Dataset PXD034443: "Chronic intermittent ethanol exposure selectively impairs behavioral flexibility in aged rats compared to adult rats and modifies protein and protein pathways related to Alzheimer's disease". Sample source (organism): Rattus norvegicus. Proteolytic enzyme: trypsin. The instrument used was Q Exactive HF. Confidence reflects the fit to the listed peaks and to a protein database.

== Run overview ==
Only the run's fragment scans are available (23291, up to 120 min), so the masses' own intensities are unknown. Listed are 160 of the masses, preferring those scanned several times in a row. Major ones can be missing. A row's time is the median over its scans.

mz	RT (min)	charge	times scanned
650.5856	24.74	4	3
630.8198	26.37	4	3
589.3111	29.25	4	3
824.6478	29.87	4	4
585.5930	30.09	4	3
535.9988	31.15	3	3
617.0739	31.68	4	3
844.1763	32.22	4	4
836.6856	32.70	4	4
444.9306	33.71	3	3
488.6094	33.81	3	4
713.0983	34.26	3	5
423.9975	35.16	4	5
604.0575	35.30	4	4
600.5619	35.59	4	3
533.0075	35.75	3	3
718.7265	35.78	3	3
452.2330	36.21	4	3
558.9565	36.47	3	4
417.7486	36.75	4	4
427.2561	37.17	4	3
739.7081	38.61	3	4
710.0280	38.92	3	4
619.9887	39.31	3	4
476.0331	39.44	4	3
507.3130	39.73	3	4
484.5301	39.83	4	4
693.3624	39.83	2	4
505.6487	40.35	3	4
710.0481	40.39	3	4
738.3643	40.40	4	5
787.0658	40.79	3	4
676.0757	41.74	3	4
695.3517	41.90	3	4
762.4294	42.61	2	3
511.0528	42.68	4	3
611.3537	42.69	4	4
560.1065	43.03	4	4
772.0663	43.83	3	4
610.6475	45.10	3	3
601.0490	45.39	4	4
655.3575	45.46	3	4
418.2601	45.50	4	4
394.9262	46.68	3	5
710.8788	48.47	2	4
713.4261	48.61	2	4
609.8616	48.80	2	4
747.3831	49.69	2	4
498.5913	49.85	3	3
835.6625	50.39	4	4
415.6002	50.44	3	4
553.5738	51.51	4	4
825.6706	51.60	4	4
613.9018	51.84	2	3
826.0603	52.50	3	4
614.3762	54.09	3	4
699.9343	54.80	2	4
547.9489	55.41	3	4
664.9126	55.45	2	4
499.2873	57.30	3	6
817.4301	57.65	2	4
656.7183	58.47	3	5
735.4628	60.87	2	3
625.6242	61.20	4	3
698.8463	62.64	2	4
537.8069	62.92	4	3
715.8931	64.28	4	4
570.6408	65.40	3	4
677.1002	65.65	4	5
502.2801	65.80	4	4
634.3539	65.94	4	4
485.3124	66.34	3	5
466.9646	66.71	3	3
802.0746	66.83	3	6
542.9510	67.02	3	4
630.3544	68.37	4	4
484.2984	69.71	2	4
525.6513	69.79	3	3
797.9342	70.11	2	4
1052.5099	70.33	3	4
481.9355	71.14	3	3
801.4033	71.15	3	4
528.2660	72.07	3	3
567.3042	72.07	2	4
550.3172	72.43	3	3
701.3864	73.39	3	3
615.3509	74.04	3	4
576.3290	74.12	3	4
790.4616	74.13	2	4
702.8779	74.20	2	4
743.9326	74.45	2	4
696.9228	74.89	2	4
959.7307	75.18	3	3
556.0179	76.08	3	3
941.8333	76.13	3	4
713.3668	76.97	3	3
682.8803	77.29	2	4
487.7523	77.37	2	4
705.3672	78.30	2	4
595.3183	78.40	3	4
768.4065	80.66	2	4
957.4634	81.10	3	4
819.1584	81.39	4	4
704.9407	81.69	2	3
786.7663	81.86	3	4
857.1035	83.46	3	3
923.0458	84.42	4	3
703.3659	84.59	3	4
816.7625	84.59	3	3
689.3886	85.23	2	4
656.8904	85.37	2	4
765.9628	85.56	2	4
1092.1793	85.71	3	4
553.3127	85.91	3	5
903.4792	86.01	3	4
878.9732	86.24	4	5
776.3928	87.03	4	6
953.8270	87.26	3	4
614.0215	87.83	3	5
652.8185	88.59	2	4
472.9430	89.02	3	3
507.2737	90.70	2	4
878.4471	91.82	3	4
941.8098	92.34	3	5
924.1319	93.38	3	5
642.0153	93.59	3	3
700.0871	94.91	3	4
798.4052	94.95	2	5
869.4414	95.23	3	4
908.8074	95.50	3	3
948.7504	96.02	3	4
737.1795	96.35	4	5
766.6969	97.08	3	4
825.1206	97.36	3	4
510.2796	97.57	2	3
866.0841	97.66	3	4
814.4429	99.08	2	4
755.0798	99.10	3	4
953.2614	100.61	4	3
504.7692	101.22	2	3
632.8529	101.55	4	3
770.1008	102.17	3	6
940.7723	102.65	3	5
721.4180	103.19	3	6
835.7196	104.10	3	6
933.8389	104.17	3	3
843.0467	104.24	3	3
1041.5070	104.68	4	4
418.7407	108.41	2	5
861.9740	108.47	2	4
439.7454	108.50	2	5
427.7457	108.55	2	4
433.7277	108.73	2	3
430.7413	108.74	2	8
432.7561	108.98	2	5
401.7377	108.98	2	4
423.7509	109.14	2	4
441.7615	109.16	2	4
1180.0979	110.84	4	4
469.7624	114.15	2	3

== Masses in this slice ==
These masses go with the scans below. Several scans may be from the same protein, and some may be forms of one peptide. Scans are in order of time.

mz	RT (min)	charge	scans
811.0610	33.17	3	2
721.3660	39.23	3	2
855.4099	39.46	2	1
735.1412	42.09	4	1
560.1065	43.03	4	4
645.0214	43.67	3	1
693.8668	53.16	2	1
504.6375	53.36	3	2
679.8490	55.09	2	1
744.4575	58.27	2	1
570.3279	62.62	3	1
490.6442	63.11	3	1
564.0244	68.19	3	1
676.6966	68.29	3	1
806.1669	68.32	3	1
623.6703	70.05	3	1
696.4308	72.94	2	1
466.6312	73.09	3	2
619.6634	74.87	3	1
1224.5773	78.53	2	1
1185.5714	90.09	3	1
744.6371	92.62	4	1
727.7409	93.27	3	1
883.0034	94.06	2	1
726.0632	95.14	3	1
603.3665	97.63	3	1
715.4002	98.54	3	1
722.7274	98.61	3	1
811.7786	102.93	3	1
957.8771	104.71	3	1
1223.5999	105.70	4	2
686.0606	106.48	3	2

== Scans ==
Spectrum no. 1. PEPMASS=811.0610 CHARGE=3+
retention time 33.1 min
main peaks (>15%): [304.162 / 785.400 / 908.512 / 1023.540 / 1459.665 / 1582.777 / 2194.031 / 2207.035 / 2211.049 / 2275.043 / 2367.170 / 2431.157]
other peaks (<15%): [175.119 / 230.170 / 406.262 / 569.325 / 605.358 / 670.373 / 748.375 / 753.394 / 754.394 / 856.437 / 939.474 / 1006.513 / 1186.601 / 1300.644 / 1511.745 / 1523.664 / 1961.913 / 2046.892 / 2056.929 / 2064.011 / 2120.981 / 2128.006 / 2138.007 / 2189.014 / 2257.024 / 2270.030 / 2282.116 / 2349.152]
Peak annotations:
175.119: y1 +R
304.162: y2 +E
908.512: y5 +GK(tmtpro)D
1023.540: y6 +N(deam)
1186.601: y7 +Y
1300.644: y8 +N
406.262: b1 +(tmtpro)-T
569.325: b2 +Y
670.373: b3 +T
785.400: b4 +D
856.437: b5 +A
1523.664: b10
2128.006: b13 +GK(tmtpro)D
1006.513: y6-NH3
1511.745: y10-CH4SO
1582.777: y11-CH4SO
1961.913: y14-CH4SO
939.474: b6-CH4SO
1459.665: b10-CH4SO
2064.011: b13-CH4SO
2431.157: parent
605.358: N(deam)GK(tmtpro) internal
Interpretation: (tmtpro)-TYTDAM(ox)QNYN(deam)GK(tmtpro)DER
Conf.: almost certain
Protein: Tetraspanin (Tspan7, A0A9K3Y7X8)

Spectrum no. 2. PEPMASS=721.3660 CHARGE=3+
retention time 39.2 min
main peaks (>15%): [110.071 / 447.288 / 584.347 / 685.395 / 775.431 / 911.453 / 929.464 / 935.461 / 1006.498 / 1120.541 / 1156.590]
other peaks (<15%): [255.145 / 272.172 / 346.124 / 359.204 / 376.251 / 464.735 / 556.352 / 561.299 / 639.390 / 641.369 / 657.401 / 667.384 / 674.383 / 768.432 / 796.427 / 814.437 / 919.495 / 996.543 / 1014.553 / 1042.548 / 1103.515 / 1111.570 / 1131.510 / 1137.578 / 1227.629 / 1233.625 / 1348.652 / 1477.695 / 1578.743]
Peak annotations:
272.172: y2 +PR
359.204: y3 +S
561.299: y5 +TT
674.383: y6 +L
775.431: y7 +T
935.461: y8 +C(cam)
1006.498: y9 +A
1120.541: y10 +N
1233.625: y11 +I
1348.652: y12 +D
1477.695: y13 +E
1578.743: y14 +T
376.251: b1 +(tmtpro)-A
447.288: b2 +A
584.347: b3 +H
685.395: b4 +T
814.437: b5 +E
929.464: b6 +D
1042.548: b7 +I
1156.590: b8 +N
1227.629: b9 +A
255.145: y2-NH3
1103.515: y10-NH3
667.384: b4-H2O
796.427: b5-H2O
911.453: b6-H2O
556.352: a3
657.401: a4
1014.553: a7
346.124: TED internal
110.071: immonium H
Interpretation: (tmtpro)-AAHTEDINAC(cam)TLTTSPR
Conf.: almost certain
Protein: RAF proto-oncogene serine/threonine-protein kinase (Raf1, P11345)

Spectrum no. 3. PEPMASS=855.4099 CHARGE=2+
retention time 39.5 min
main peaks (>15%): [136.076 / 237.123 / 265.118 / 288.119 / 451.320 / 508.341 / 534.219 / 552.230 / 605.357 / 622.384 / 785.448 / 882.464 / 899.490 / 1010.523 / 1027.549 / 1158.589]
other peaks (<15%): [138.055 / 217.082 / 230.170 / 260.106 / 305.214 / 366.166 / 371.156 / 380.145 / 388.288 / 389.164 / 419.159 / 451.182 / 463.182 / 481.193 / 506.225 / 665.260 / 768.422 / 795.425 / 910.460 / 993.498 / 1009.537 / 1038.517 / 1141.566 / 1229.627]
Peak annotations:
451.320: y1 +K(tmtpro)
508.341: y2 +G
622.384: y3 +N
785.448: y4 +Y
899.490: y5 +N
1027.549: y6 +Q
1158.589: y7 +M
1229.627: y8 +A
265.118: b2 +TY
366.166: b3 +T
481.193: b4 +D
552.230: b5 +A
605.357: y3-NH3
768.422: y4-NH3
882.464: y5-NH3
1010.523: y6-NH3
1141.566: y7-NH3
463.182: b4-H2O
534.219: b5-H2O
665.260: b6-H2O
237.123: a2
217.082: TD internal
260.106: MQ internal
288.119: TDA internal
380.145: YTD internal
419.159: TDAM internal
451.182: YTDA internal
136.076: immonium Y
305.214: cleaved tag
Interpretation: TYTDAMQNYNGK(tmtpro)
Conf.: almost certain
Protein: Tetraspanin (Tspan7, A0A9K3Y7X8)

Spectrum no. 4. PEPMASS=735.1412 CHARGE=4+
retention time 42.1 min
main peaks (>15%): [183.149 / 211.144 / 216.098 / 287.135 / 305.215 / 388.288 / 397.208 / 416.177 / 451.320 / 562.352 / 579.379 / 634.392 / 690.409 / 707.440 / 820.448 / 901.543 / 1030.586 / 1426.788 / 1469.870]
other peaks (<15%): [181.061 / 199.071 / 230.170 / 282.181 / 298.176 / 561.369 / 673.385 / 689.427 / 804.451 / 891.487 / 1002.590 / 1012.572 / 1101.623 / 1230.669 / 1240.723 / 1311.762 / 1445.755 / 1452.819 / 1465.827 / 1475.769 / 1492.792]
Peak annotations:
451.320: y1 +K(tmtpro)
579.379: y2 +Q
707.440: y3 +Q
1492.792: y11
216.098: b2 +SQ
287.135: b3 +A
416.177: b4 +E
1445.755: b11
561.369: y2-H2O
562.352: y2-NH3
689.427: y3-H2O
690.409: y3-NH3
804.451: y4-NH3
891.487: y5-NH3
1475.769: y11-NH3
199.071: b2-NH3
183.149: PL-CO internal
211.144: PL internal
282.181: PLA internal
298.176: PLS internal
397.208: PLAD internal
901.543: PLSGNK(tmtpro) internal
305.215: cleaved tag
Interpretation: SQAEPLSGNK(tmtpro)EPLADTSSNQQK(tmtpro)
Conf.: highly likely
Protein: YLP motif-containing protein 1 (Ylpm1, A0A0G2JYQ3)

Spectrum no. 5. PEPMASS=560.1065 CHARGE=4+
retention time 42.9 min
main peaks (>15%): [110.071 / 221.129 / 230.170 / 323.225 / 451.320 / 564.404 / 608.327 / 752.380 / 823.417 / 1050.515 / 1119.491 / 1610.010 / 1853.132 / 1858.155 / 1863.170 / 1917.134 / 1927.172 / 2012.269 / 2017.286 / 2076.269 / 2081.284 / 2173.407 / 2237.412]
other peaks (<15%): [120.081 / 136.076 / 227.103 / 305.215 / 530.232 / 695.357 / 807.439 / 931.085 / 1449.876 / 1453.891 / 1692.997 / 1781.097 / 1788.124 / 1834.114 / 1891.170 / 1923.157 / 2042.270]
Peak annotations:
451.320: y1 +K(tmtpro)
564.404: y2 +L
1610.010: b6-CH4SO
2237.412: parent
305.215: cleaved tag
Interpretation: (tmtpro)-K(tmtpro)K(tmtpro)LEM(ox)DLK(tmtpro)
Conf.: less likely
Next best: (tmtpro)-K(tmtpro)K(tmtpro)M(ox)EIDLK(tmtpro) [less likely]
The fragments do not clearly separate these candidates.

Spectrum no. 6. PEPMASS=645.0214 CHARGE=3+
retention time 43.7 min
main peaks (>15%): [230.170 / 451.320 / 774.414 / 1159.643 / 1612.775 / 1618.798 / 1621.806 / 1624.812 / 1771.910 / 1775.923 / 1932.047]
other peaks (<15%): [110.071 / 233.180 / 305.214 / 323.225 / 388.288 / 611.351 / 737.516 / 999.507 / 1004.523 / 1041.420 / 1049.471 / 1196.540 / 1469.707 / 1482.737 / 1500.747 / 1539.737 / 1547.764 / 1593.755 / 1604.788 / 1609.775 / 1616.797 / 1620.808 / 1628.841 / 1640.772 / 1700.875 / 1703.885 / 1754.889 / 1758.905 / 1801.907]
Peak annotations:
451.320: y1 +K(tmtpro)
611.351: y2 +C(cam)
774.414: y3 +Y
1049.471: y5 +C(cam)D
1196.540: y6 +F
737.516: b1 +(tmtpro)-K(tmtpro)
1159.643: b4 +FC(cam)D
1482.737: b6 +YC(cam)
305.214: cleaved tag
Interpretation: (tmtpro)-K(tmtpro)FC(cam)DYC(cam)K(tmtpro)
Conf.: almost certain
Protein: WW domain-binding protein 4 (Wbp4, Q5HZF2)

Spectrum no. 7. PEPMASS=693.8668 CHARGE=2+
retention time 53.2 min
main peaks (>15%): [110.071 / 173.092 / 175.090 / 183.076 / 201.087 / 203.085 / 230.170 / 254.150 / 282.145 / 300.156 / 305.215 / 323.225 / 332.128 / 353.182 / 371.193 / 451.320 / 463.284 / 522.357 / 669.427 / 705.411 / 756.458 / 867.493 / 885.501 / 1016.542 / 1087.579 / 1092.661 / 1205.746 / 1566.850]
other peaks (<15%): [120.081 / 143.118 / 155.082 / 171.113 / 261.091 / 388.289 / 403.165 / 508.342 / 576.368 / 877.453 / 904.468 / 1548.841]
Peak annotations:
451.320: y1 +K(tmtpro)
522.357: y2 +A
669.427: y3 +F
756.458: y4 +S
885.501: y5 +E
1016.542: y6 +M
1087.579: y7 +A
201.087: b2 +EA
300.156: b3 +V
371.193: b4 +A
867.493: y5-H2O
183.076: b2-H2O
282.145: b3-H2O
353.182: b4-H2O
173.092: a2
143.118: AV-CO internal
171.113: AV internal
175.090: AM-CO internal
203.085: AM internal
261.091: ME internal
332.128: AME internal
120.081: immonium F
305.215: cleaved tag
Interpretation: EAVAMESFAK(tmtpro)
Conf.: almost certain
Protein: T-complex protein 1 subunit beta (Cct2, Q5XIM9)

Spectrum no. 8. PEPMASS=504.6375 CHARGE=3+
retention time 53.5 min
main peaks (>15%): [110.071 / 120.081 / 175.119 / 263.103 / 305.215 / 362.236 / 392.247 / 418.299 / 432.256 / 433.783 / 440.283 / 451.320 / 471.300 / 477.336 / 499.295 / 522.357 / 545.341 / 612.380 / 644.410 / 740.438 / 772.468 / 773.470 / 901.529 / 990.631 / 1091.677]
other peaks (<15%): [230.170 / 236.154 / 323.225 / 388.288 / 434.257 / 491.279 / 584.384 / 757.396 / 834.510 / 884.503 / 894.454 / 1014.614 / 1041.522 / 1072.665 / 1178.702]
Peak annotations:
175.119: y1 +R
432.256: y4 +SGL
545.341: y5 +L
644.410: y6 +V
772.468: y7 +Q
362.236: b1 +(tmtpro)-G
499.295: b2 +H
612.380: b3 +L
740.438: b4 +Q
471.300: a2
584.384: a3
110.071: immonium H
305.215: cleaved tag
Interpretation: (tmtpro)-GHLQQVLSGLR
Conf.: almost certain
Protein: Tubulin-specific chaperone D (rCG_35584, A6HLP7)

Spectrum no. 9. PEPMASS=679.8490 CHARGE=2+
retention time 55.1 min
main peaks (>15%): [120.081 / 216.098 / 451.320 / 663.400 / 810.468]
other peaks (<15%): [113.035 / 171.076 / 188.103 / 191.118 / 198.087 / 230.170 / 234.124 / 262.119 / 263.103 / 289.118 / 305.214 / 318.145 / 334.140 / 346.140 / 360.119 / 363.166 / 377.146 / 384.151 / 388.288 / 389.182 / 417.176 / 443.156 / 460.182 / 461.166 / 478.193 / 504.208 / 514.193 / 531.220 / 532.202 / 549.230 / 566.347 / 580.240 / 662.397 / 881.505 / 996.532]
Peak annotations:
451.320: y1 +K(tmtpro)
566.347: y2 +D
663.400: y3 +P
810.468: y4 +F
881.505: y5 +A
996.532: y6 +D
216.098: b2 +TN
363.166: b3 +F
478.193: b4 +D
549.230: b5 +A
198.087: b2-H2O
346.140: b3-NH3
460.182: b4-H2O
461.166: b4-NH3
531.220: b5-H2O
532.202: b5-NH3
188.103: a2
234.124: NF-CO internal
262.119: NF internal
263.103: FD internal
334.140: FDA internal
377.146: NFD internal
120.081: immonium F
305.214: cleaved tag
Interpretation: TNFDAFPDK(tmtpro)
Conf.: almost certain
Protein: Glycogen phosphorylase, muscle form (Pygm, P09812)

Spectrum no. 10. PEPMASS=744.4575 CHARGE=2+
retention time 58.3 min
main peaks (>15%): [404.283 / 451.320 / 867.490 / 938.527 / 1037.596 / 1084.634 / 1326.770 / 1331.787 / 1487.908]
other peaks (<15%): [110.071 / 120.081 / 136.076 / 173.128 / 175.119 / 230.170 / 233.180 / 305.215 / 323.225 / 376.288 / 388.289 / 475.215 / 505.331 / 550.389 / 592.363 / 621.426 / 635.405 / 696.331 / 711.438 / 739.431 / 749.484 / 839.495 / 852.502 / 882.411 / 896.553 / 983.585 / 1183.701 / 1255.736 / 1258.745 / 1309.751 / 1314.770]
Peak annotations:
451.320: y1 +K(tmtpro)
550.389: y2 +V
621.426: y3 +A
749.484: y4 +Q
896.553: y5 +F
983.585: y6 +S
1084.634: y7 +T
404.283: b1 +(tmtpro)-V
505.331: b2 +T
592.363: b3 +S
739.431: b4 +F
867.490: b5 +Q
938.527: b6 +A
1037.596: b7 +V
376.288: a1
711.438: a4
839.495: a5
1487.908: parent
120.081: immonium F
305.215: cleaved tag
Interpretation: (tmtpro)-VTSFQAVK(tmtpro)
Conf.: almost certain
Protein: YLP motif-containing protein 1 (Ylpm1, A0A0G2JYQ3)

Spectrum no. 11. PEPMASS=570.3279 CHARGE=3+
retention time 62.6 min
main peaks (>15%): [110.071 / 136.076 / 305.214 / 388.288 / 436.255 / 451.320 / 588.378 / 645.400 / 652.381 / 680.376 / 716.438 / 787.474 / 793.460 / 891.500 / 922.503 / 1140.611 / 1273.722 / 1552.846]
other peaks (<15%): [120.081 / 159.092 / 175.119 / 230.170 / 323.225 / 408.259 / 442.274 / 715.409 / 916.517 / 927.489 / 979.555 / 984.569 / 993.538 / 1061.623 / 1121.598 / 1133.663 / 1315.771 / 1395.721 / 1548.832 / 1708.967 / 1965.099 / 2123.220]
Peak annotations:
451.320: y1 +K(tmtpro)
588.378: y2 +H
645.400: y3 +G
716.438: y4 +A
787.474: y5 +A
916.517: y6 +E
1273.722: y9 +PFL
436.255: b1 +(tmtpro)-M
680.376: b3 +PF
793.460: b4 +L
922.503: b5 +E
993.538: b6 +A
1121.598: b8 +AG
408.259: a1
652.381: a3
1708.967: parent
110.071: immonium H
120.081: immonium F
305.214: cleaved tag
Interpretation: (tmtpro)-MPFLEAAGHK(tmtpro)
Conf.: almost certain
Protein: Carbohydrate sulfotransferase 2 (rCG_25901, A6I254)

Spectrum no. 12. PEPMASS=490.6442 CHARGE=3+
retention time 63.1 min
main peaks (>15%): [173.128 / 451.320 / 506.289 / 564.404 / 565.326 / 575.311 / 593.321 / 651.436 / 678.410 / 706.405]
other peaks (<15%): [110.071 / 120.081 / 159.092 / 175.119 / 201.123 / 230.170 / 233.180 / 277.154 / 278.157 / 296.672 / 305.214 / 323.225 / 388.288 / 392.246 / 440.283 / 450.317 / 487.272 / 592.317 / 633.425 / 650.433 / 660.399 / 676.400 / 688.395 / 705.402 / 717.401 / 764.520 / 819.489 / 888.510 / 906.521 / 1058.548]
Peak annotations:
451.320: y1 +K(tmtpro)
564.404: y2 +I
651.436: y3 +S
764.520: y4 +I
392.246: b1 +(tmtpro)-S
506.289: b2 +N
593.321: b3 +S
706.405: b4 +L
819.489: b5 +I
906.521: b6 +S
633.425: y3-H2O
575.311: b3-H2O
688.395: b4-H2O
888.510: b6-H2O
565.326: a3
678.410: a4
173.128: SL-CO internal
201.123: SL internal
305.214: cleaved tag
Interpretation: (tmtpro)-SNSLISIK(tmtpro)
Conf.: almost certain
Protein: U5 small nuclear ribonucleoprotein 200 kDa helicase (Snrnp200, F1LNJ2)

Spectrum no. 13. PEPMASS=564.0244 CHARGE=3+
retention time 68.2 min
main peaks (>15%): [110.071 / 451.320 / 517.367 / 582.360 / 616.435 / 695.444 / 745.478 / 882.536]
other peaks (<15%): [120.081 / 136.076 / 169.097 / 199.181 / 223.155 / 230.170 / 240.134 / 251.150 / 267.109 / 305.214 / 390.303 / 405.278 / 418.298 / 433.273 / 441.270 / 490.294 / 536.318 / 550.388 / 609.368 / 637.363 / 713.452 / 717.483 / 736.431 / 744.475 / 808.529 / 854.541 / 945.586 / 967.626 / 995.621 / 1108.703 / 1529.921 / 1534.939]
Peak annotations:
451.320: y1 +K(tmtpro)
582.360: y2 +M
695.444: y3 +I
808.529: y4 +I
945.586: y5 +H
418.298: b1 +(tmtpro)-I
517.367: b2 +V
616.435: b3 +V
745.478: b4 +E
882.536: b5 +H
995.621: b6 +I
1108.703: b7 +I
390.303: a1
717.483: a4
854.541: a5
967.626: a6
223.155: HI-CO internal
251.150: HI internal
267.109: EH internal
110.071: immonium H
305.214: cleaved tag
Interpretation: (tmtpro)-IVVEHIIMK(tmtpro)
Conf.: almost certain
Protein: Transmembrane protein 33 (Tmem33, Q9Z142)

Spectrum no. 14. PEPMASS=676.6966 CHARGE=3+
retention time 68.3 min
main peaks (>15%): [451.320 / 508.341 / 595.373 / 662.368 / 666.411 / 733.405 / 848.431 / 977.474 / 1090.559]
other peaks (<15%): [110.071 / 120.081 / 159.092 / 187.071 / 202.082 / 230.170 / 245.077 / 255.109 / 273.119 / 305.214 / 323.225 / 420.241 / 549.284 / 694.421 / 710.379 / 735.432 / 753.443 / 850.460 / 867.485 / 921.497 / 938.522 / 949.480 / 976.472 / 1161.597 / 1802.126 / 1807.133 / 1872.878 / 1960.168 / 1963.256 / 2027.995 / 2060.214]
Peak annotations:
451.320: y1 +K(tmtpro)
508.341: y2 +G
595.373: y3 +S
666.411: y4 +A
753.443: y5 +S
867.485: y6 +N
938.522: y7 +A
420.241: b1 +(tmtpro)-D
549.284: b2 +E
662.368: b3 +L
733.405: b4 +A
848.431: b5 +D
977.474: b6 +E
1090.559: b7 +I
1161.597: b8 +A
735.432: y5-H2O
850.460: y6-NH3
921.497: y7-NH3
949.480: a6
187.071: AD internal
202.082: NS internal
245.077: DE internal
255.109: ANS-H2O internal
273.119: ANS internal
305.214: cleaved tag
Interpretation: (tmtpro)-DELADEIANSASGK(tmtpro)
Conf.: almost certain
Protein: Myosin-10 (Myh10, Q9JLT0)

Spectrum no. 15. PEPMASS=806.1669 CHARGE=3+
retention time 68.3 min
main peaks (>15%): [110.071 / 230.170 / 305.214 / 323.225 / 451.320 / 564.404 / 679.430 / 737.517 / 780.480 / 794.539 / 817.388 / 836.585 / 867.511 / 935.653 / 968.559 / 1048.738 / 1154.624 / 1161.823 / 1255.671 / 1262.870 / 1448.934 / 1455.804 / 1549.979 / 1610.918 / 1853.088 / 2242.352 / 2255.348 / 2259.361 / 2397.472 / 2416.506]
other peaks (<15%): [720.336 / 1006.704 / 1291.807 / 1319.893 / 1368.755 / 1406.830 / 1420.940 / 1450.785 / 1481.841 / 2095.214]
Peak annotations:
451.320: y1 +K(tmtpro)
564.404: y2 +L
679.430: y3 +D
780.480: y4 +T
867.511: y5 +S
968.559: y6 +T
1154.624: y8 +GE
1255.671: y9 +T
1368.755: y10 +L
1481.841: y11 +L
737.517: b1 +(tmtpro)-K(tmtpro)
836.585: b2 +V
935.653: b3 +V
1048.738: b4 +L
1161.823: b5 +L
1262.870: b6 +T
1319.893: b7 +G
1448.934: b8 +E
1549.979: b9 +T
1853.088: b12 +STD
1420.940: a8
305.214: cleaved tag
Interpretation: (tmtpro)-K(tmtpro)VVLLTGETSTDLK(tmtpro)
Conf.: almost certain
Protein: U5 small nuclear ribonucleoprotein 200 kDa helicase (Snrnp200, F1LNJ2)

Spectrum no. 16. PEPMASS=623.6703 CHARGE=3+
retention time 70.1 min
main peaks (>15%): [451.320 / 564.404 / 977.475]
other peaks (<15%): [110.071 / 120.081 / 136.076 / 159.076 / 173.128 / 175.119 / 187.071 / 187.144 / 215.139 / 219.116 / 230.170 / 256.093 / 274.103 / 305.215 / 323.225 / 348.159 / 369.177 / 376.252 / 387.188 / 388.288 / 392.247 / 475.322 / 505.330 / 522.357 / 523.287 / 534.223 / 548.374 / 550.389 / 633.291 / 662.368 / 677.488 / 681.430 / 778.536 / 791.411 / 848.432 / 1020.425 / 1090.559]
Peak annotations:
451.320: y1 +K(tmtpro)
564.404: y2 +L
677.488: y3 +I
778.536: y4 +T
187.071: b2 +DA
274.103: b3 +S
387.188: b4 +L
534.223: b5 +M(ox)
633.291: b6 +V
1020.425: b10
256.093: b3-H2O
369.177: b4-H2O
159.076: a2
187.144: TI-CO internal
215.139: TI internal
348.159: SLM(ox) internal
305.215: cleaved tag
Interpretation: DASLM(ox)VTNDGATILK(tmtpro)
Conf.: almost certain
Protein: T-complex protein 1 subunit beta (Cct2, Q5XIM9)

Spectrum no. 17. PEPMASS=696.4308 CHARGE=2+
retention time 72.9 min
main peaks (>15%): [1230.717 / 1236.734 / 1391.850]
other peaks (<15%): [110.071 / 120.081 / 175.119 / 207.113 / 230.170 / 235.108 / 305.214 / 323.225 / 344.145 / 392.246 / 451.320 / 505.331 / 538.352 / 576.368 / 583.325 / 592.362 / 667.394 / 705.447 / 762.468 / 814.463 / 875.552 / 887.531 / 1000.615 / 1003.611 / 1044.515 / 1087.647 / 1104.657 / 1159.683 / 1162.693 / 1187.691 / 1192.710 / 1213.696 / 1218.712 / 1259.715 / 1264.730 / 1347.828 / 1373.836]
Peak annotations:
175.119: y1 +R
887.531: y8
1000.615: y9 +L
392.246: b1 +(tmtpro)-S
505.331: b2 +L
592.362: b3 +S
705.447: b4 +L
762.468: b5 +G
875.552: b6 +L
1003.611: b7 +Q
1104.657: b8 +T
1391.850: parent
305.214: cleaved tag
Interpretation: (tmtpro)-SLSLGLQTLR
Conf.: highly likely
Protein: Nuclear receptor interacting protein 3 (Nrip3, D4A2K5)

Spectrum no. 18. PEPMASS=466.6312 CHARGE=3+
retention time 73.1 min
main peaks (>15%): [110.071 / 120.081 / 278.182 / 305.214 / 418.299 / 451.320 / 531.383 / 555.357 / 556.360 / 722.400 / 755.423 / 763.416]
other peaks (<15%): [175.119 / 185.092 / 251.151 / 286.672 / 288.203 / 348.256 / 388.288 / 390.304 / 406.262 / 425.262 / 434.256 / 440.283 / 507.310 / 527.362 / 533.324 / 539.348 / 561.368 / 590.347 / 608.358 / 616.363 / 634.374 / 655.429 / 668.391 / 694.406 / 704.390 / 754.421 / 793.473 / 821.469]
Peak annotations:
175.119: y1 +R
288.203: y2 +L
425.262: y3 +H
754.421: y6 +SEL
434.256: y7(2+) +I
418.299: b1 +(tmtpro)-L
531.383: b2 +L
390.304: a1
110.071: immonium H
305.214: cleaved tag
Interpretation: (tmtpro)-LLISELHLR
Conf.: almost certain
Protein: Phosphatidylinositol transfer protein, membrane-associated 2 (Pitpnm2, A0A8I6AUE0)

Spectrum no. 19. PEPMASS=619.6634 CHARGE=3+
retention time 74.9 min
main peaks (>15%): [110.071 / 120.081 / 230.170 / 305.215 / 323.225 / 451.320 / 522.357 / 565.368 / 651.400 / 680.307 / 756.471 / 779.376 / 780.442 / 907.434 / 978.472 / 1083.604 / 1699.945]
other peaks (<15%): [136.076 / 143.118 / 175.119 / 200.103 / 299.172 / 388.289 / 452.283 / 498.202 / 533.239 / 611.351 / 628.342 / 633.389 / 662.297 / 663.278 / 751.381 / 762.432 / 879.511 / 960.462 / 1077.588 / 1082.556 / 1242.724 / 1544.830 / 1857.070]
Peak annotations:
451.320: y1 +K(tmtpro)
522.357: y2 +A
651.400: y3 +E
780.442: y4 +E
879.511: y5 +V
200.103: b2 +QA
299.172: b3 +V
533.239: b5 +SM(ox)
680.307: b6 +F
779.376: b7 +V
907.434: b8 +Q
978.472: b9 +A
633.389: y3-H2O
762.432: y4-H2O
662.297: b6-H2O
663.278: b6-NH3
960.462: b9-H2O
751.381: a7
120.081: immonium F
305.215: cleaved tag
Interpretation: QAVSM(ox)FVQAVEEAK(tmtpro)
Conf.: almost certain
Protein: Alpha-aminoadipic semialdehyde dehydrogenase (Aldh7a1, Q64057)

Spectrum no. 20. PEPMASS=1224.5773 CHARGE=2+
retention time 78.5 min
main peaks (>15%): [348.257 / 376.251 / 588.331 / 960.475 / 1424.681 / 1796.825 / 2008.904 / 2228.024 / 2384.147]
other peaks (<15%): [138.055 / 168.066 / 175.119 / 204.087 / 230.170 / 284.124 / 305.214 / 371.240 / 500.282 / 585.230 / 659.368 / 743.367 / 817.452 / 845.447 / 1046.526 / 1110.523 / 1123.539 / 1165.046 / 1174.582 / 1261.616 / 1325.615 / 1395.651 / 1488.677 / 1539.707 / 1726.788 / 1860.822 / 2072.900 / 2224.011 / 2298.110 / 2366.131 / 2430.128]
Peak annotations:
175.119: y1 +R
1110.523: y9
1325.615: y11 +SQ
1488.677: y12 +Y
1860.822: y15 +AWD
2072.900: y17 +PD
376.251: b1 +(tmtpro)-A
588.331: b3 +PD
659.368: b4 +A
845.447: b5 +W
960.475: b6 +D
1123.539: b7 +Y
1395.651: b10 +SQG
371.240: y3-CH4SO
500.282: y4-CH4SO
743.367: y6-CH4SO
1046.526: y9-CH4SO
1174.582: y10-CH4SO
1261.616: y11-CH4SO
1424.681: y12-CH4SO
1539.707: y13-CH4SO
1796.825: y15-CH4SO
2008.904: y17-CH4SO
348.257: a1
817.452: a5
284.124: PDA internal
585.230: PDAWD internal
305.214: cleaved tag
Interpretation: (tmtpro)-APDAWDYSQGFVNEEM(ox)IR
Conf.: almost certain
Protein: NADH-cytochrome b5 reductase 3 (Cyb5r3, P20070)

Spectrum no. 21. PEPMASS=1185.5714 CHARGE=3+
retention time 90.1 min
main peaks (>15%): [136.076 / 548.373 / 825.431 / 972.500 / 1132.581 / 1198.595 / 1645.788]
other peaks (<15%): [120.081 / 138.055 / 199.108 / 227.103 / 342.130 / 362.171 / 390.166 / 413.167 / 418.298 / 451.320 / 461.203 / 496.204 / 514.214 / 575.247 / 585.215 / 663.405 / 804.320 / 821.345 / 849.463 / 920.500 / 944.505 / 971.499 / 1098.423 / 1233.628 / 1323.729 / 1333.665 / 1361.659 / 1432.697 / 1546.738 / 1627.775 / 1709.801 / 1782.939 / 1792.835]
Peak annotations:
451.320: y1 +K(tmtpro)
548.373: y2 +P
663.405: y3 +D
849.463: y5 +GE
920.500: y6 +A
1132.581: y8 +PD
1233.628: y9 +T
1645.788: y13
418.298: b1 +(tmtpro)-I
825.431: b4 +EDY
972.500: b5 +F
1198.595: b7 +PE
1361.659: b8 +Y
1432.697: b9 +A
1546.738: b10 +N
1709.801: b11 +Y
1627.775: y13-H2O
1792.835: b12-H2O
944.505: a5
1333.665: a8
199.108: TP internal
227.103: PE internal
342.130: PED internal
390.166: PEY internal
413.167: PEDA internal
461.203: PEYA internal
514.214: PEDAT internal
575.247: PEYAN internal
585.215: PDAGED internal
120.081: immonium F
136.076: immonium Y
Interpretation: (tmtpro)-IEDYFPEYANYTVPEDATPDAGEDPK(tmtpro)
Conf.: almost certain
Protein: Guanine nucleotide-binding protein G(olf) subunit alpha (Gnal, P38406)

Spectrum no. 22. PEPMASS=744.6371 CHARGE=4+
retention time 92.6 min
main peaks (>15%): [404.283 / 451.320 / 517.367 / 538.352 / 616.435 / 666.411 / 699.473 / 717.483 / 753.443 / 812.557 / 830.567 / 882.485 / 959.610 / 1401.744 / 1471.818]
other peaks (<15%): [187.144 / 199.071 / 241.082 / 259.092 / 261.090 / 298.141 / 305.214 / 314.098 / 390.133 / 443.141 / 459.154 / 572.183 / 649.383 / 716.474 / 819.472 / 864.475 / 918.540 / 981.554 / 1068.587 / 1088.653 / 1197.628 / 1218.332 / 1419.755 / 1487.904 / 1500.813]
Peak annotations:
451.320: y1 +K(tmtpro)
538.352: y2 +S
666.411: y3 +Q
753.443: y4 +S
882.485: y5 +E
981.554: y6 +V
1068.587: y7 +S
1197.628: y8 +E
404.283: b1 +(tmtpro)-V
517.367: b2 +L
616.435: b3 +V
717.483: b4 +T
830.567: b5 +I
959.610: b6 +E
1088.653: b7 +E
1419.755: b10 +DDT
649.383: y3-NH3
864.475: y5-H2O
699.473: b4-H2O
812.557: b5-H2O
1401.744: b10-H2O
1500.813: b11-H2O
241.082: EE-H2O internal
259.092: EE internal
261.090: ME internal
390.133: MEE internal
305.214: cleaved tag
Interpretation: (tmtpro)-VLVTIEEDDTVMEESVESQSK(tmtpro)
Conf.: almost certain
Protein: N-acetylneuraminic acid synthase (Sialic acid synthase) (Predicted), isoform CRA_b (Nans_predicted, A6IJC3)

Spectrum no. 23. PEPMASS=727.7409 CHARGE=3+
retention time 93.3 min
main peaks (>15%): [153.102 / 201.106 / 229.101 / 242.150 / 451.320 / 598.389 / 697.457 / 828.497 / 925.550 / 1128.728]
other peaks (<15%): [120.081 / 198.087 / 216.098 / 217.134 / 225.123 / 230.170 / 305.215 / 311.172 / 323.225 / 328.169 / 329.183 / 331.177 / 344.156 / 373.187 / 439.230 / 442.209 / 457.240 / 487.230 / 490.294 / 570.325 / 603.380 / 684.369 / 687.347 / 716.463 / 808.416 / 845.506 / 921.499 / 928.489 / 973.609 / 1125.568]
Peak annotations:
451.320: y1 +K(tmtpro)
598.389: y2 +F
697.457: y3 +V
828.497: y4 +M
925.550: y5 +P
242.150: b2 +IQ
329.183: b3 +S
457.240: b4 +Q
570.325: b5 +I
684.369: b7 +GG
928.489: b9 +PF
225.123: b2-NH3
311.172: b3-H2O
439.230: b4-H2O
1125.568: b11-H2O
198.087: QS-H2O internal
201.106: PM-CO internal
216.098: QS internal
229.101: PM internal
328.169: PMV internal
344.156: QSQ internal
373.187: PFQ internal
120.081: immonium F
305.215: cleaved tag
Interpretation: IQSQIGGPFQSLPMVFK(tmtpro)
Conf.: almost certain
Protein: Mitochondrial nicotinamide adenine dinucleotide transporter SLC25A51 (Slc25a51, Q52KK3)

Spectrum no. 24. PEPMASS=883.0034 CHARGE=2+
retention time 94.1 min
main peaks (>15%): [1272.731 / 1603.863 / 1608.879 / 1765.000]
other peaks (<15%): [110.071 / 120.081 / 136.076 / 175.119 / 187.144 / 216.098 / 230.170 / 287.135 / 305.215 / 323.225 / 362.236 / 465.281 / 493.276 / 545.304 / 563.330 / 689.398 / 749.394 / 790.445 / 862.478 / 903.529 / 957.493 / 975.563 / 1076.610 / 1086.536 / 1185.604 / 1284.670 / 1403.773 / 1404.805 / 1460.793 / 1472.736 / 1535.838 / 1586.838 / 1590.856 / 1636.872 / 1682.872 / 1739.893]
Peak annotations:
175.119: y1 +R
563.330: y5
749.394: y7 +GE
862.478: y8 +I
975.563: y9 +L
1076.610: y10 +T
1272.731: y12 +PV
1403.773: y13 +M
362.236: b1 +(tmtpro)-G
493.276: b2 +M
689.398: b4 +PV
790.445: b5 +T
903.529: b6 +L
465.281: a2
1765.000: parent
120.081: immonium F
305.215: cleaved tag
Interpretation: (tmtpro)-GMPVTLIGEAVFAR
Conf.: almost certain
Protein: 6-phosphogluconate dehydrogenase, decarboxylating (Pgd, P85968)

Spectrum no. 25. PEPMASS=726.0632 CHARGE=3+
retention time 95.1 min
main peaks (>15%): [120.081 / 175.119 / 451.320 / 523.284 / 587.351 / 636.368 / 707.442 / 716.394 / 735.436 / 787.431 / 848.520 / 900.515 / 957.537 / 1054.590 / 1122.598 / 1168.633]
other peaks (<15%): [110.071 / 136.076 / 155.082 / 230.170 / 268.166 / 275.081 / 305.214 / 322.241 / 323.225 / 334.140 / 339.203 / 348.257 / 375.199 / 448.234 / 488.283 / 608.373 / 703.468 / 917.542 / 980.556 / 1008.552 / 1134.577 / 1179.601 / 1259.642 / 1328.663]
Peak annotations:
175.119: y1 +R
375.199: y3 +AE
488.283: y4 +I
587.351: y5 +V
716.394: y6 +E
787.431: y7 +A
900.515: y8 +L
957.537: y9 +G
1054.590: y10 +P
1168.633: y11 +N
1328.663: y12 +C(cam)
523.284: b1 +(tmtpro)-W(diox)
636.368: b2 +L
735.436: b3 +V
848.520: b4 +L
1008.552: b5 +C(cam)
1122.598: b6 +N
1259.642: b8-NH3
608.373: a2
707.442: a3
980.556: a5
155.082: PG internal
268.166: PGL internal
275.081: C(cam)N internal
339.203: PGLA internal
305.214: cleaved tag
Interpretation: (tmtpro)-W(diox)LVLC(cam)NPGLAEVIAER
Conf.: highly likely
Protein: Glycogen phosphorylase, muscle form (Pygm, P09812)

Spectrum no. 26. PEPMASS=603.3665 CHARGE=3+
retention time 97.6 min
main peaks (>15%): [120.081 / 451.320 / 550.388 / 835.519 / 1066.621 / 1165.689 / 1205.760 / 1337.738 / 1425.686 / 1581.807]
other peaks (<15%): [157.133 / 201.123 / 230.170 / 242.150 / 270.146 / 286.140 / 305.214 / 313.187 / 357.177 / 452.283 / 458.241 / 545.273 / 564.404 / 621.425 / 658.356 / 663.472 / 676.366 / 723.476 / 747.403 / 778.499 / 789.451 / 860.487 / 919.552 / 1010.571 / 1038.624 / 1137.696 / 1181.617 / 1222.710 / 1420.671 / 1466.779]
Peak annotations:
451.320: y1 +K(tmtpro)
550.388: y2 +V
663.472: y3 +L
778.499: y4 +D
835.519: y5 +G
201.123: b2 +LS
676.366: b7
789.451: b8 +I
860.487: b9 +A
270.146: b3-H2O
658.356: b7-H2O
242.150: IGA internal
286.140: IGD internal
313.187: GAIA internal
357.177: AIGD internal
120.081: immonium F
305.214: cleaved tag
Interpretation: LSSFIGAIAIGDLVK(tmtpro)
Conf.: almost certain
Protein: T-complex protein 1 subunit beta (Cct2, Q5XIM9)

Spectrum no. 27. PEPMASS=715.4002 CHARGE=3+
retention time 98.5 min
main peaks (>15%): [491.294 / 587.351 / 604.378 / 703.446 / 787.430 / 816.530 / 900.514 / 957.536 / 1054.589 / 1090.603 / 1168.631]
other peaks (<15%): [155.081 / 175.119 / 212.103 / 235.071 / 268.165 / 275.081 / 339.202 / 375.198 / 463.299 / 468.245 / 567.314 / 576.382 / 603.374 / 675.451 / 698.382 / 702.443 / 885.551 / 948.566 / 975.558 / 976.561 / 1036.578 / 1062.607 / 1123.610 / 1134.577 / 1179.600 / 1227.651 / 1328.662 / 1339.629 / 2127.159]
Relative to scan 25, the neutral mass is about 31.99 Da lighter. Recurring here: that scan's y3, y5, y7, y8, y9, y10, y11 and y12. Moved by the same mass: that scan's b1 to 491.294, b2 to 604.378, b3 to 703.446, b4 to 816.530, b5 to 976.561.
Peak annotations:
175.119: y1 +R
375.198: y3 +AE
587.351: y5 +VI
787.430: y7 +AE
900.514: y8 +L
957.536: y9 +G
1054.589: y10 +P
1168.631: y11 +N
1328.662: y12 +C(cam)
491.294: b1 +(tmtpro)-W
604.378: b2 +L
703.446: b3 +V
816.530: b4 +L
976.561: b5 +C(cam)
1090.603: b6 +N
698.382: y6-H2O
1036.578: y10-H2O
1227.651: b8-NH3
463.299: a1
576.382: a2
675.451: a3
948.566: a5
1062.607: a6
155.081: PG internal
212.103: NP internal
268.165: PGL internal
275.081: C(cam)N internal
339.202: PGLA internal
468.245: PGLAE internal
567.314: PGLAEV internal
Interpretation: (tmtpro)-WLVLC(cam)NPGLAEVIAER
Conf.: almost certain
Protein: Glycogen phosphorylase, muscle form (Pygm, P09812)

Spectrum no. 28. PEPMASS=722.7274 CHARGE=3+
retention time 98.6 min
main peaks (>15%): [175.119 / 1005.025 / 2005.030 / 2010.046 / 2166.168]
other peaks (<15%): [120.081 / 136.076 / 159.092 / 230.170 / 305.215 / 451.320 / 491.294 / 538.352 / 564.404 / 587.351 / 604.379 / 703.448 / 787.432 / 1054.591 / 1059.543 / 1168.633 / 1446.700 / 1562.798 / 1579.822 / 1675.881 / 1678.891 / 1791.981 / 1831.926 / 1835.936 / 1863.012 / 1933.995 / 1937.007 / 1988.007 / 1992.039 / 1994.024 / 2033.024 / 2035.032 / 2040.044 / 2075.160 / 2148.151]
Peak annotations: none made
Interpretation: none found

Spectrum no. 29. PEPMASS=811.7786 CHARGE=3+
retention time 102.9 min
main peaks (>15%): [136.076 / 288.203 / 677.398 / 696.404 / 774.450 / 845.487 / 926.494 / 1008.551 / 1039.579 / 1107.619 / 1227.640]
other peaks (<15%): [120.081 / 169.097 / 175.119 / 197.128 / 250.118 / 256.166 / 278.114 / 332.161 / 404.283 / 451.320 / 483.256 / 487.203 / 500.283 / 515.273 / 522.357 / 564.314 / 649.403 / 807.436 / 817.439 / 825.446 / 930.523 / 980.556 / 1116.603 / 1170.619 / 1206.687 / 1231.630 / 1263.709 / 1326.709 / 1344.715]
Peak annotations:
175.119: y1 +R
288.203: y2 +I
500.283: y4 +PD
696.404: y6 +PV
825.446: y7 +E
926.494: y8 +T
1039.579: y9 +I
1170.619: y10 +M
1227.640: y11 +G
1326.709: y12 +V
404.283: b1 +(tmtpro)-V
564.314: b2 +C(cam)
677.398: b3 +L
774.450: b4 +P
845.487: b5 +A
1008.551: b6 +Y
1107.619: b7 +V
1206.687: b8 +V
1263.709: b9 +G
483.256: y4-NH3
807.436: y7-H2O
649.403: a3
980.556: a6
169.097: PA internal
197.128: PV internal
256.166: VVG internal
332.161: PAY internal
136.076: immonium Y
Interpretation: (tmtpro)-VC(cam)LPAYVVGMITEPVPDIR
Conf.: almost certain
Protein: NFX1-type zinc finger-containing protein 1 (Znfx1, Q7TP99)

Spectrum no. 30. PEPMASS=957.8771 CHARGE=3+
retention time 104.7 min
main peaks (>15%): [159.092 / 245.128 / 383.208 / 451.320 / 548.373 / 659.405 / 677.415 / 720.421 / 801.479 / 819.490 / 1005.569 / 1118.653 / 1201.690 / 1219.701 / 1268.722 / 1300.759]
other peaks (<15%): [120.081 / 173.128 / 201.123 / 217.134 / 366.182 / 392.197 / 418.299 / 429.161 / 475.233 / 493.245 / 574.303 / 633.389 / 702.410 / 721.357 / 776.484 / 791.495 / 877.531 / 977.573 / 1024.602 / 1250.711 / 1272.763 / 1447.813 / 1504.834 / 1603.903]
Peak annotations:
451.320: y1 +K(tmtpro)
548.373: y2 +P
677.415: y3 +E
776.484: y4 +V
877.531: y5 +T
1024.602: y6 +F
1268.722: y8 +PF
418.299: b1 +(tmtpro)-I
633.389: b3 +SQ
720.421: b4 +S
819.490: b5 +V
1005.569: b6 +W
1118.653: b7 +L
1219.701: b8 +T
1447.813: b10 +VE
1504.834: b11 +G
1603.903: b12 +V
659.405: y3-H2O
1250.711: y8-H2O
702.410: b4-H2O
801.479: b5-H2O
1201.690: b8-H2O
1300.759: b9-H2O
791.495: a5
977.573: a6
173.128: TV-CO internal
201.123: TV internal
217.134: PF-CO internal
245.128: PF internal
392.197: PFF internal
493.245: PFFT internal
721.357: PFFTVE internal
120.081: immonium F
159.092: immonium W
Interpretation: (tmtpro)-ISQSVWLTVEGVPFFTVEPK(tmtpro)
Conf.: almost certain
Protein: Tyrosine-protein kinase receptor TYRO3 (Tyro3, P55146)

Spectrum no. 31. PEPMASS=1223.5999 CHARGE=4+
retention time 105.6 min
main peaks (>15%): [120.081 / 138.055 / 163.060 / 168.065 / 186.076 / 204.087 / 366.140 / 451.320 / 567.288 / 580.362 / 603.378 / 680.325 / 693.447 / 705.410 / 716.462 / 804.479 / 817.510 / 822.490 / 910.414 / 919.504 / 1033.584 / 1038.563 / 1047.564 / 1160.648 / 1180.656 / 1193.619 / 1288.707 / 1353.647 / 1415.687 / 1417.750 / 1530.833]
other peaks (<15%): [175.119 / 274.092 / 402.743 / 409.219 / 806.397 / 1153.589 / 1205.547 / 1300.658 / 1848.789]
Peak annotations:
451.320: y1 +K(tmtpro)
580.362: y2 +E
693.447: y3 +L
822.490: y4 +E
1038.563: y6 +SE
1153.589: y7 +D
1300.658: y8 +F
1415.687: y9 +D
705.410: b4
804.479: b5 +V
919.504: b6 +D
1047.564: b7 +Q
1160.648: b8 +I
1288.707: b9 +Q
1417.750: b10 +E
1530.833: b11 +L
402.743: y4-H2O(2+)
120.081: immonium F
Interpretation: (tmtpro)-AESLVDQIQELC(cam)DTQDEVSQTLAGGVTNGLDFDSEELEK(tmtpro)
Conf.: highly likely
Protein: Charged multivesicular body protein 7 (Chmp7, D4A7H9)

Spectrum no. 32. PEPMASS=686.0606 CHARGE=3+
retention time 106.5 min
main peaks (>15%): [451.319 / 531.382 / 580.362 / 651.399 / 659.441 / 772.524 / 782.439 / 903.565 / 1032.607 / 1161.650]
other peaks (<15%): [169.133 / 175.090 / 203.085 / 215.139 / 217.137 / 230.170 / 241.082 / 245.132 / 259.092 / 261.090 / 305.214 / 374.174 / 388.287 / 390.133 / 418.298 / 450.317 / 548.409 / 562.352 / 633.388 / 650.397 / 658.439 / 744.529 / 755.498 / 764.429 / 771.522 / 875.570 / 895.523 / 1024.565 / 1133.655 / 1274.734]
Peak annotations:
451.319: y1 +K(tmtpro)
580.362: y2 +E
651.399: y3 +A
782.439: y4 +M
895.523: y5 +I
1024.565: y6 +E
418.298: b1 +(tmtpro)-L
531.382: b2 +I
659.441: b3 +Q
772.524: b4 +L
903.565: b5 +M
1032.607: b6 +E
1161.650: b7 +E
1274.734: b8 +I
562.352: y2-H2O
633.388: y3-H2O
764.429: y4-H2O
755.498: b4-NH3
744.529: a4
875.570: a5
1133.655: a7
175.090: MA-CO internal
203.085: MA internal
217.137: LM-CO internal
241.082: EE-H2O internal
245.132: LM internal
259.092: EE internal
261.090: ME internal
374.174: LME internal
390.133: MEE internal
305.214: cleaved tag
Interpretation: (tmtpro)-LIQLMEEIMAEK(tmtpro)
Conf.: almost certain
Protein: RNA helicase (Ddx17, A6HSS3)

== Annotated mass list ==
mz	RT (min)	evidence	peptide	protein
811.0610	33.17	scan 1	(tmtpro)-TYTDAM(ox)QNYN(deam)GK(tmtpro)DER	Tspan7
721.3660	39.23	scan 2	(tmtpro)-AAHTEDINAC(cam)TLTTSPR	Raf1
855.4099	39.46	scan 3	TYTDAMQNYNGK(tmtpro)	Tspan7
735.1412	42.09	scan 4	SQAEPLSGNK(tmtpro)EPLADTSSNQQK(tmtpro)	Ylpm1
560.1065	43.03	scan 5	(tmtpro)-K(tmtpro)K(tmtpro)LEM(ox)DLK(tmtpro) (only a guess)	-
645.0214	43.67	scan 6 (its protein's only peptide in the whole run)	(tmtpro)-K(tmtpro)FC(cam)DYC(cam)K(tmtpro)	Wbp4 (rests on one peptide)
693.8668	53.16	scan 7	EAVAMESFAK(tmtpro)	Cct2
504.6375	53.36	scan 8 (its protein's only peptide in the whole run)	(tmtpro)-GHLQQVLSGLR	Tubulin-specific chaperone D (A6HLP7) (rests on one peptide)
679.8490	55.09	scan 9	TNFDAFPDK(tmtpro)	Pygm
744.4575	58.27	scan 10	(tmtpro)-VTSFQAVK(tmtpro)	Ylpm1
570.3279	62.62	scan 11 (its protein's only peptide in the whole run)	(tmtpro)-MPFLEAAGHK(tmtpro)	Carbohydrate sulfotransferase 2 (A6I254) (rests on one peptide)
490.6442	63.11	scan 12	(tmtpro)-SNSLISIK(tmtpro)	Snrnp200
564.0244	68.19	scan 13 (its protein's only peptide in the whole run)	(tmtpro)-IVVEHIIMK(tmtpro)	Tmem33 (rests on one peptide)
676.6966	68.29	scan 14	(tmtpro)-DELADEIANSASGK(tmtpro)	Myh10
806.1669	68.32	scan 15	(tmtpro)-K(tmtpro)VVLLTGETSTDLK(tmtpro)	Snrnp200
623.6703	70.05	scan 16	DASLM(ox)VTNDGATILK(tmtpro)	Cct2
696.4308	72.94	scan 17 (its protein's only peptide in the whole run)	(tmtpro)-SLSLGLQTLR	Nrip3 (rests on one peptide)
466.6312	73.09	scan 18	(tmtpro)-LLISELHLR	Pitpnm2
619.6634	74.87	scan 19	QAVSM(ox)FVQAVEEAK(tmtpro)	Aldh7a1
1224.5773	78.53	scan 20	(tmtpro)-APDAWDYSQGFVNEEM(ox)IR	Cyb5r3
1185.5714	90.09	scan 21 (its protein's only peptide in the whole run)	(tmtpro)-IEDYFPEYANYTVPEDATPDAGEDPK(tmtpro)	Gnal (rests on one peptide)
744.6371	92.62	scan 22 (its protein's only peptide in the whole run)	(tmtpro)-VLVTIEEDDTVMEESVESQSK(tmtpro)	N-acetylneuraminic acid synthase (Sialic acid synthase) (Predicted), isoform CRA_b (A6IJC3) (rests on one peptide)
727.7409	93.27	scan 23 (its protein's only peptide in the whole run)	IQSQIGGPFQSLPMVFK(tmtpro)	Slc25a51 (rests on one peptide)
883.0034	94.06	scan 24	(tmtpro)-GMPVTLIGEAVFAR	Pgd
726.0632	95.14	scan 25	(tmtpro)-W(diox)LVLC(cam)NPGLAEVIAER	Pygm
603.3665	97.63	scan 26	LSSFIGAIAIGDLVK(tmtpro)	Cct2
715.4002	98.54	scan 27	(tmtpro)-WLVLC(cam)NPGLAEVIAER	Pygm
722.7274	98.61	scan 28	unlabelled	-
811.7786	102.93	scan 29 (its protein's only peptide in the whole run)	(tmtpro)-VC(cam)LPAYVVGMITEPVPDIR	Znfx1 (rests on one peptide)
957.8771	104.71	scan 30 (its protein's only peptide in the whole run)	(tmtpro)-ISQSVWLTVEGVPFFTVEPK(tmtpro)	Tyro3 (rests on one peptide)
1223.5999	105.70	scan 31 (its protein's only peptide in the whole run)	(tmtpro)-AESLVDQIQELC(cam)DTQDEVSQTLAGGVTNGLDFDSEELEK(tmtpro)	Chmp7 (rests on one peptide)
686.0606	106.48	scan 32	(tmtpro)-LIQLMEEIMAEK(tmtpro)	Ddx17

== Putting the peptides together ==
- Scans 1 and 3: 2 peptides of Tetraspanin (Tspan7, A0A9K3Y7X8). These scans cover residues 123-137 of its 249 residues.
- Scans 4 and 10: 2 peptides of YLP motif-containing protein 1 (Ylpm1, A0A0G2JYQ3). These scans cover residues 499-506 and 839-860 of its 2131 residues.
- Scans 7, 16 and 26: 3 peptides of T-complex protein 1 subunit beta (Cct2, Q5XIM9). These scans cover residues 26-40, 58-72 and 432-441 of its 535 residues.
- Scans 9, 25 and 27: 2 peptides of Glycogen phosphorylase, muscle form (Pygm, P09812). These scans cover residues 325-333 and 492-507 of its 842 residues.
- Scans 12 and 15: 2 peptides of U5 small nuclear ribonucleoprotein 200 kDa helicase (Snrnp200, F1LNJ2). These scans cover residues 1407-1420 and 2076-2083 of its 2139 residues.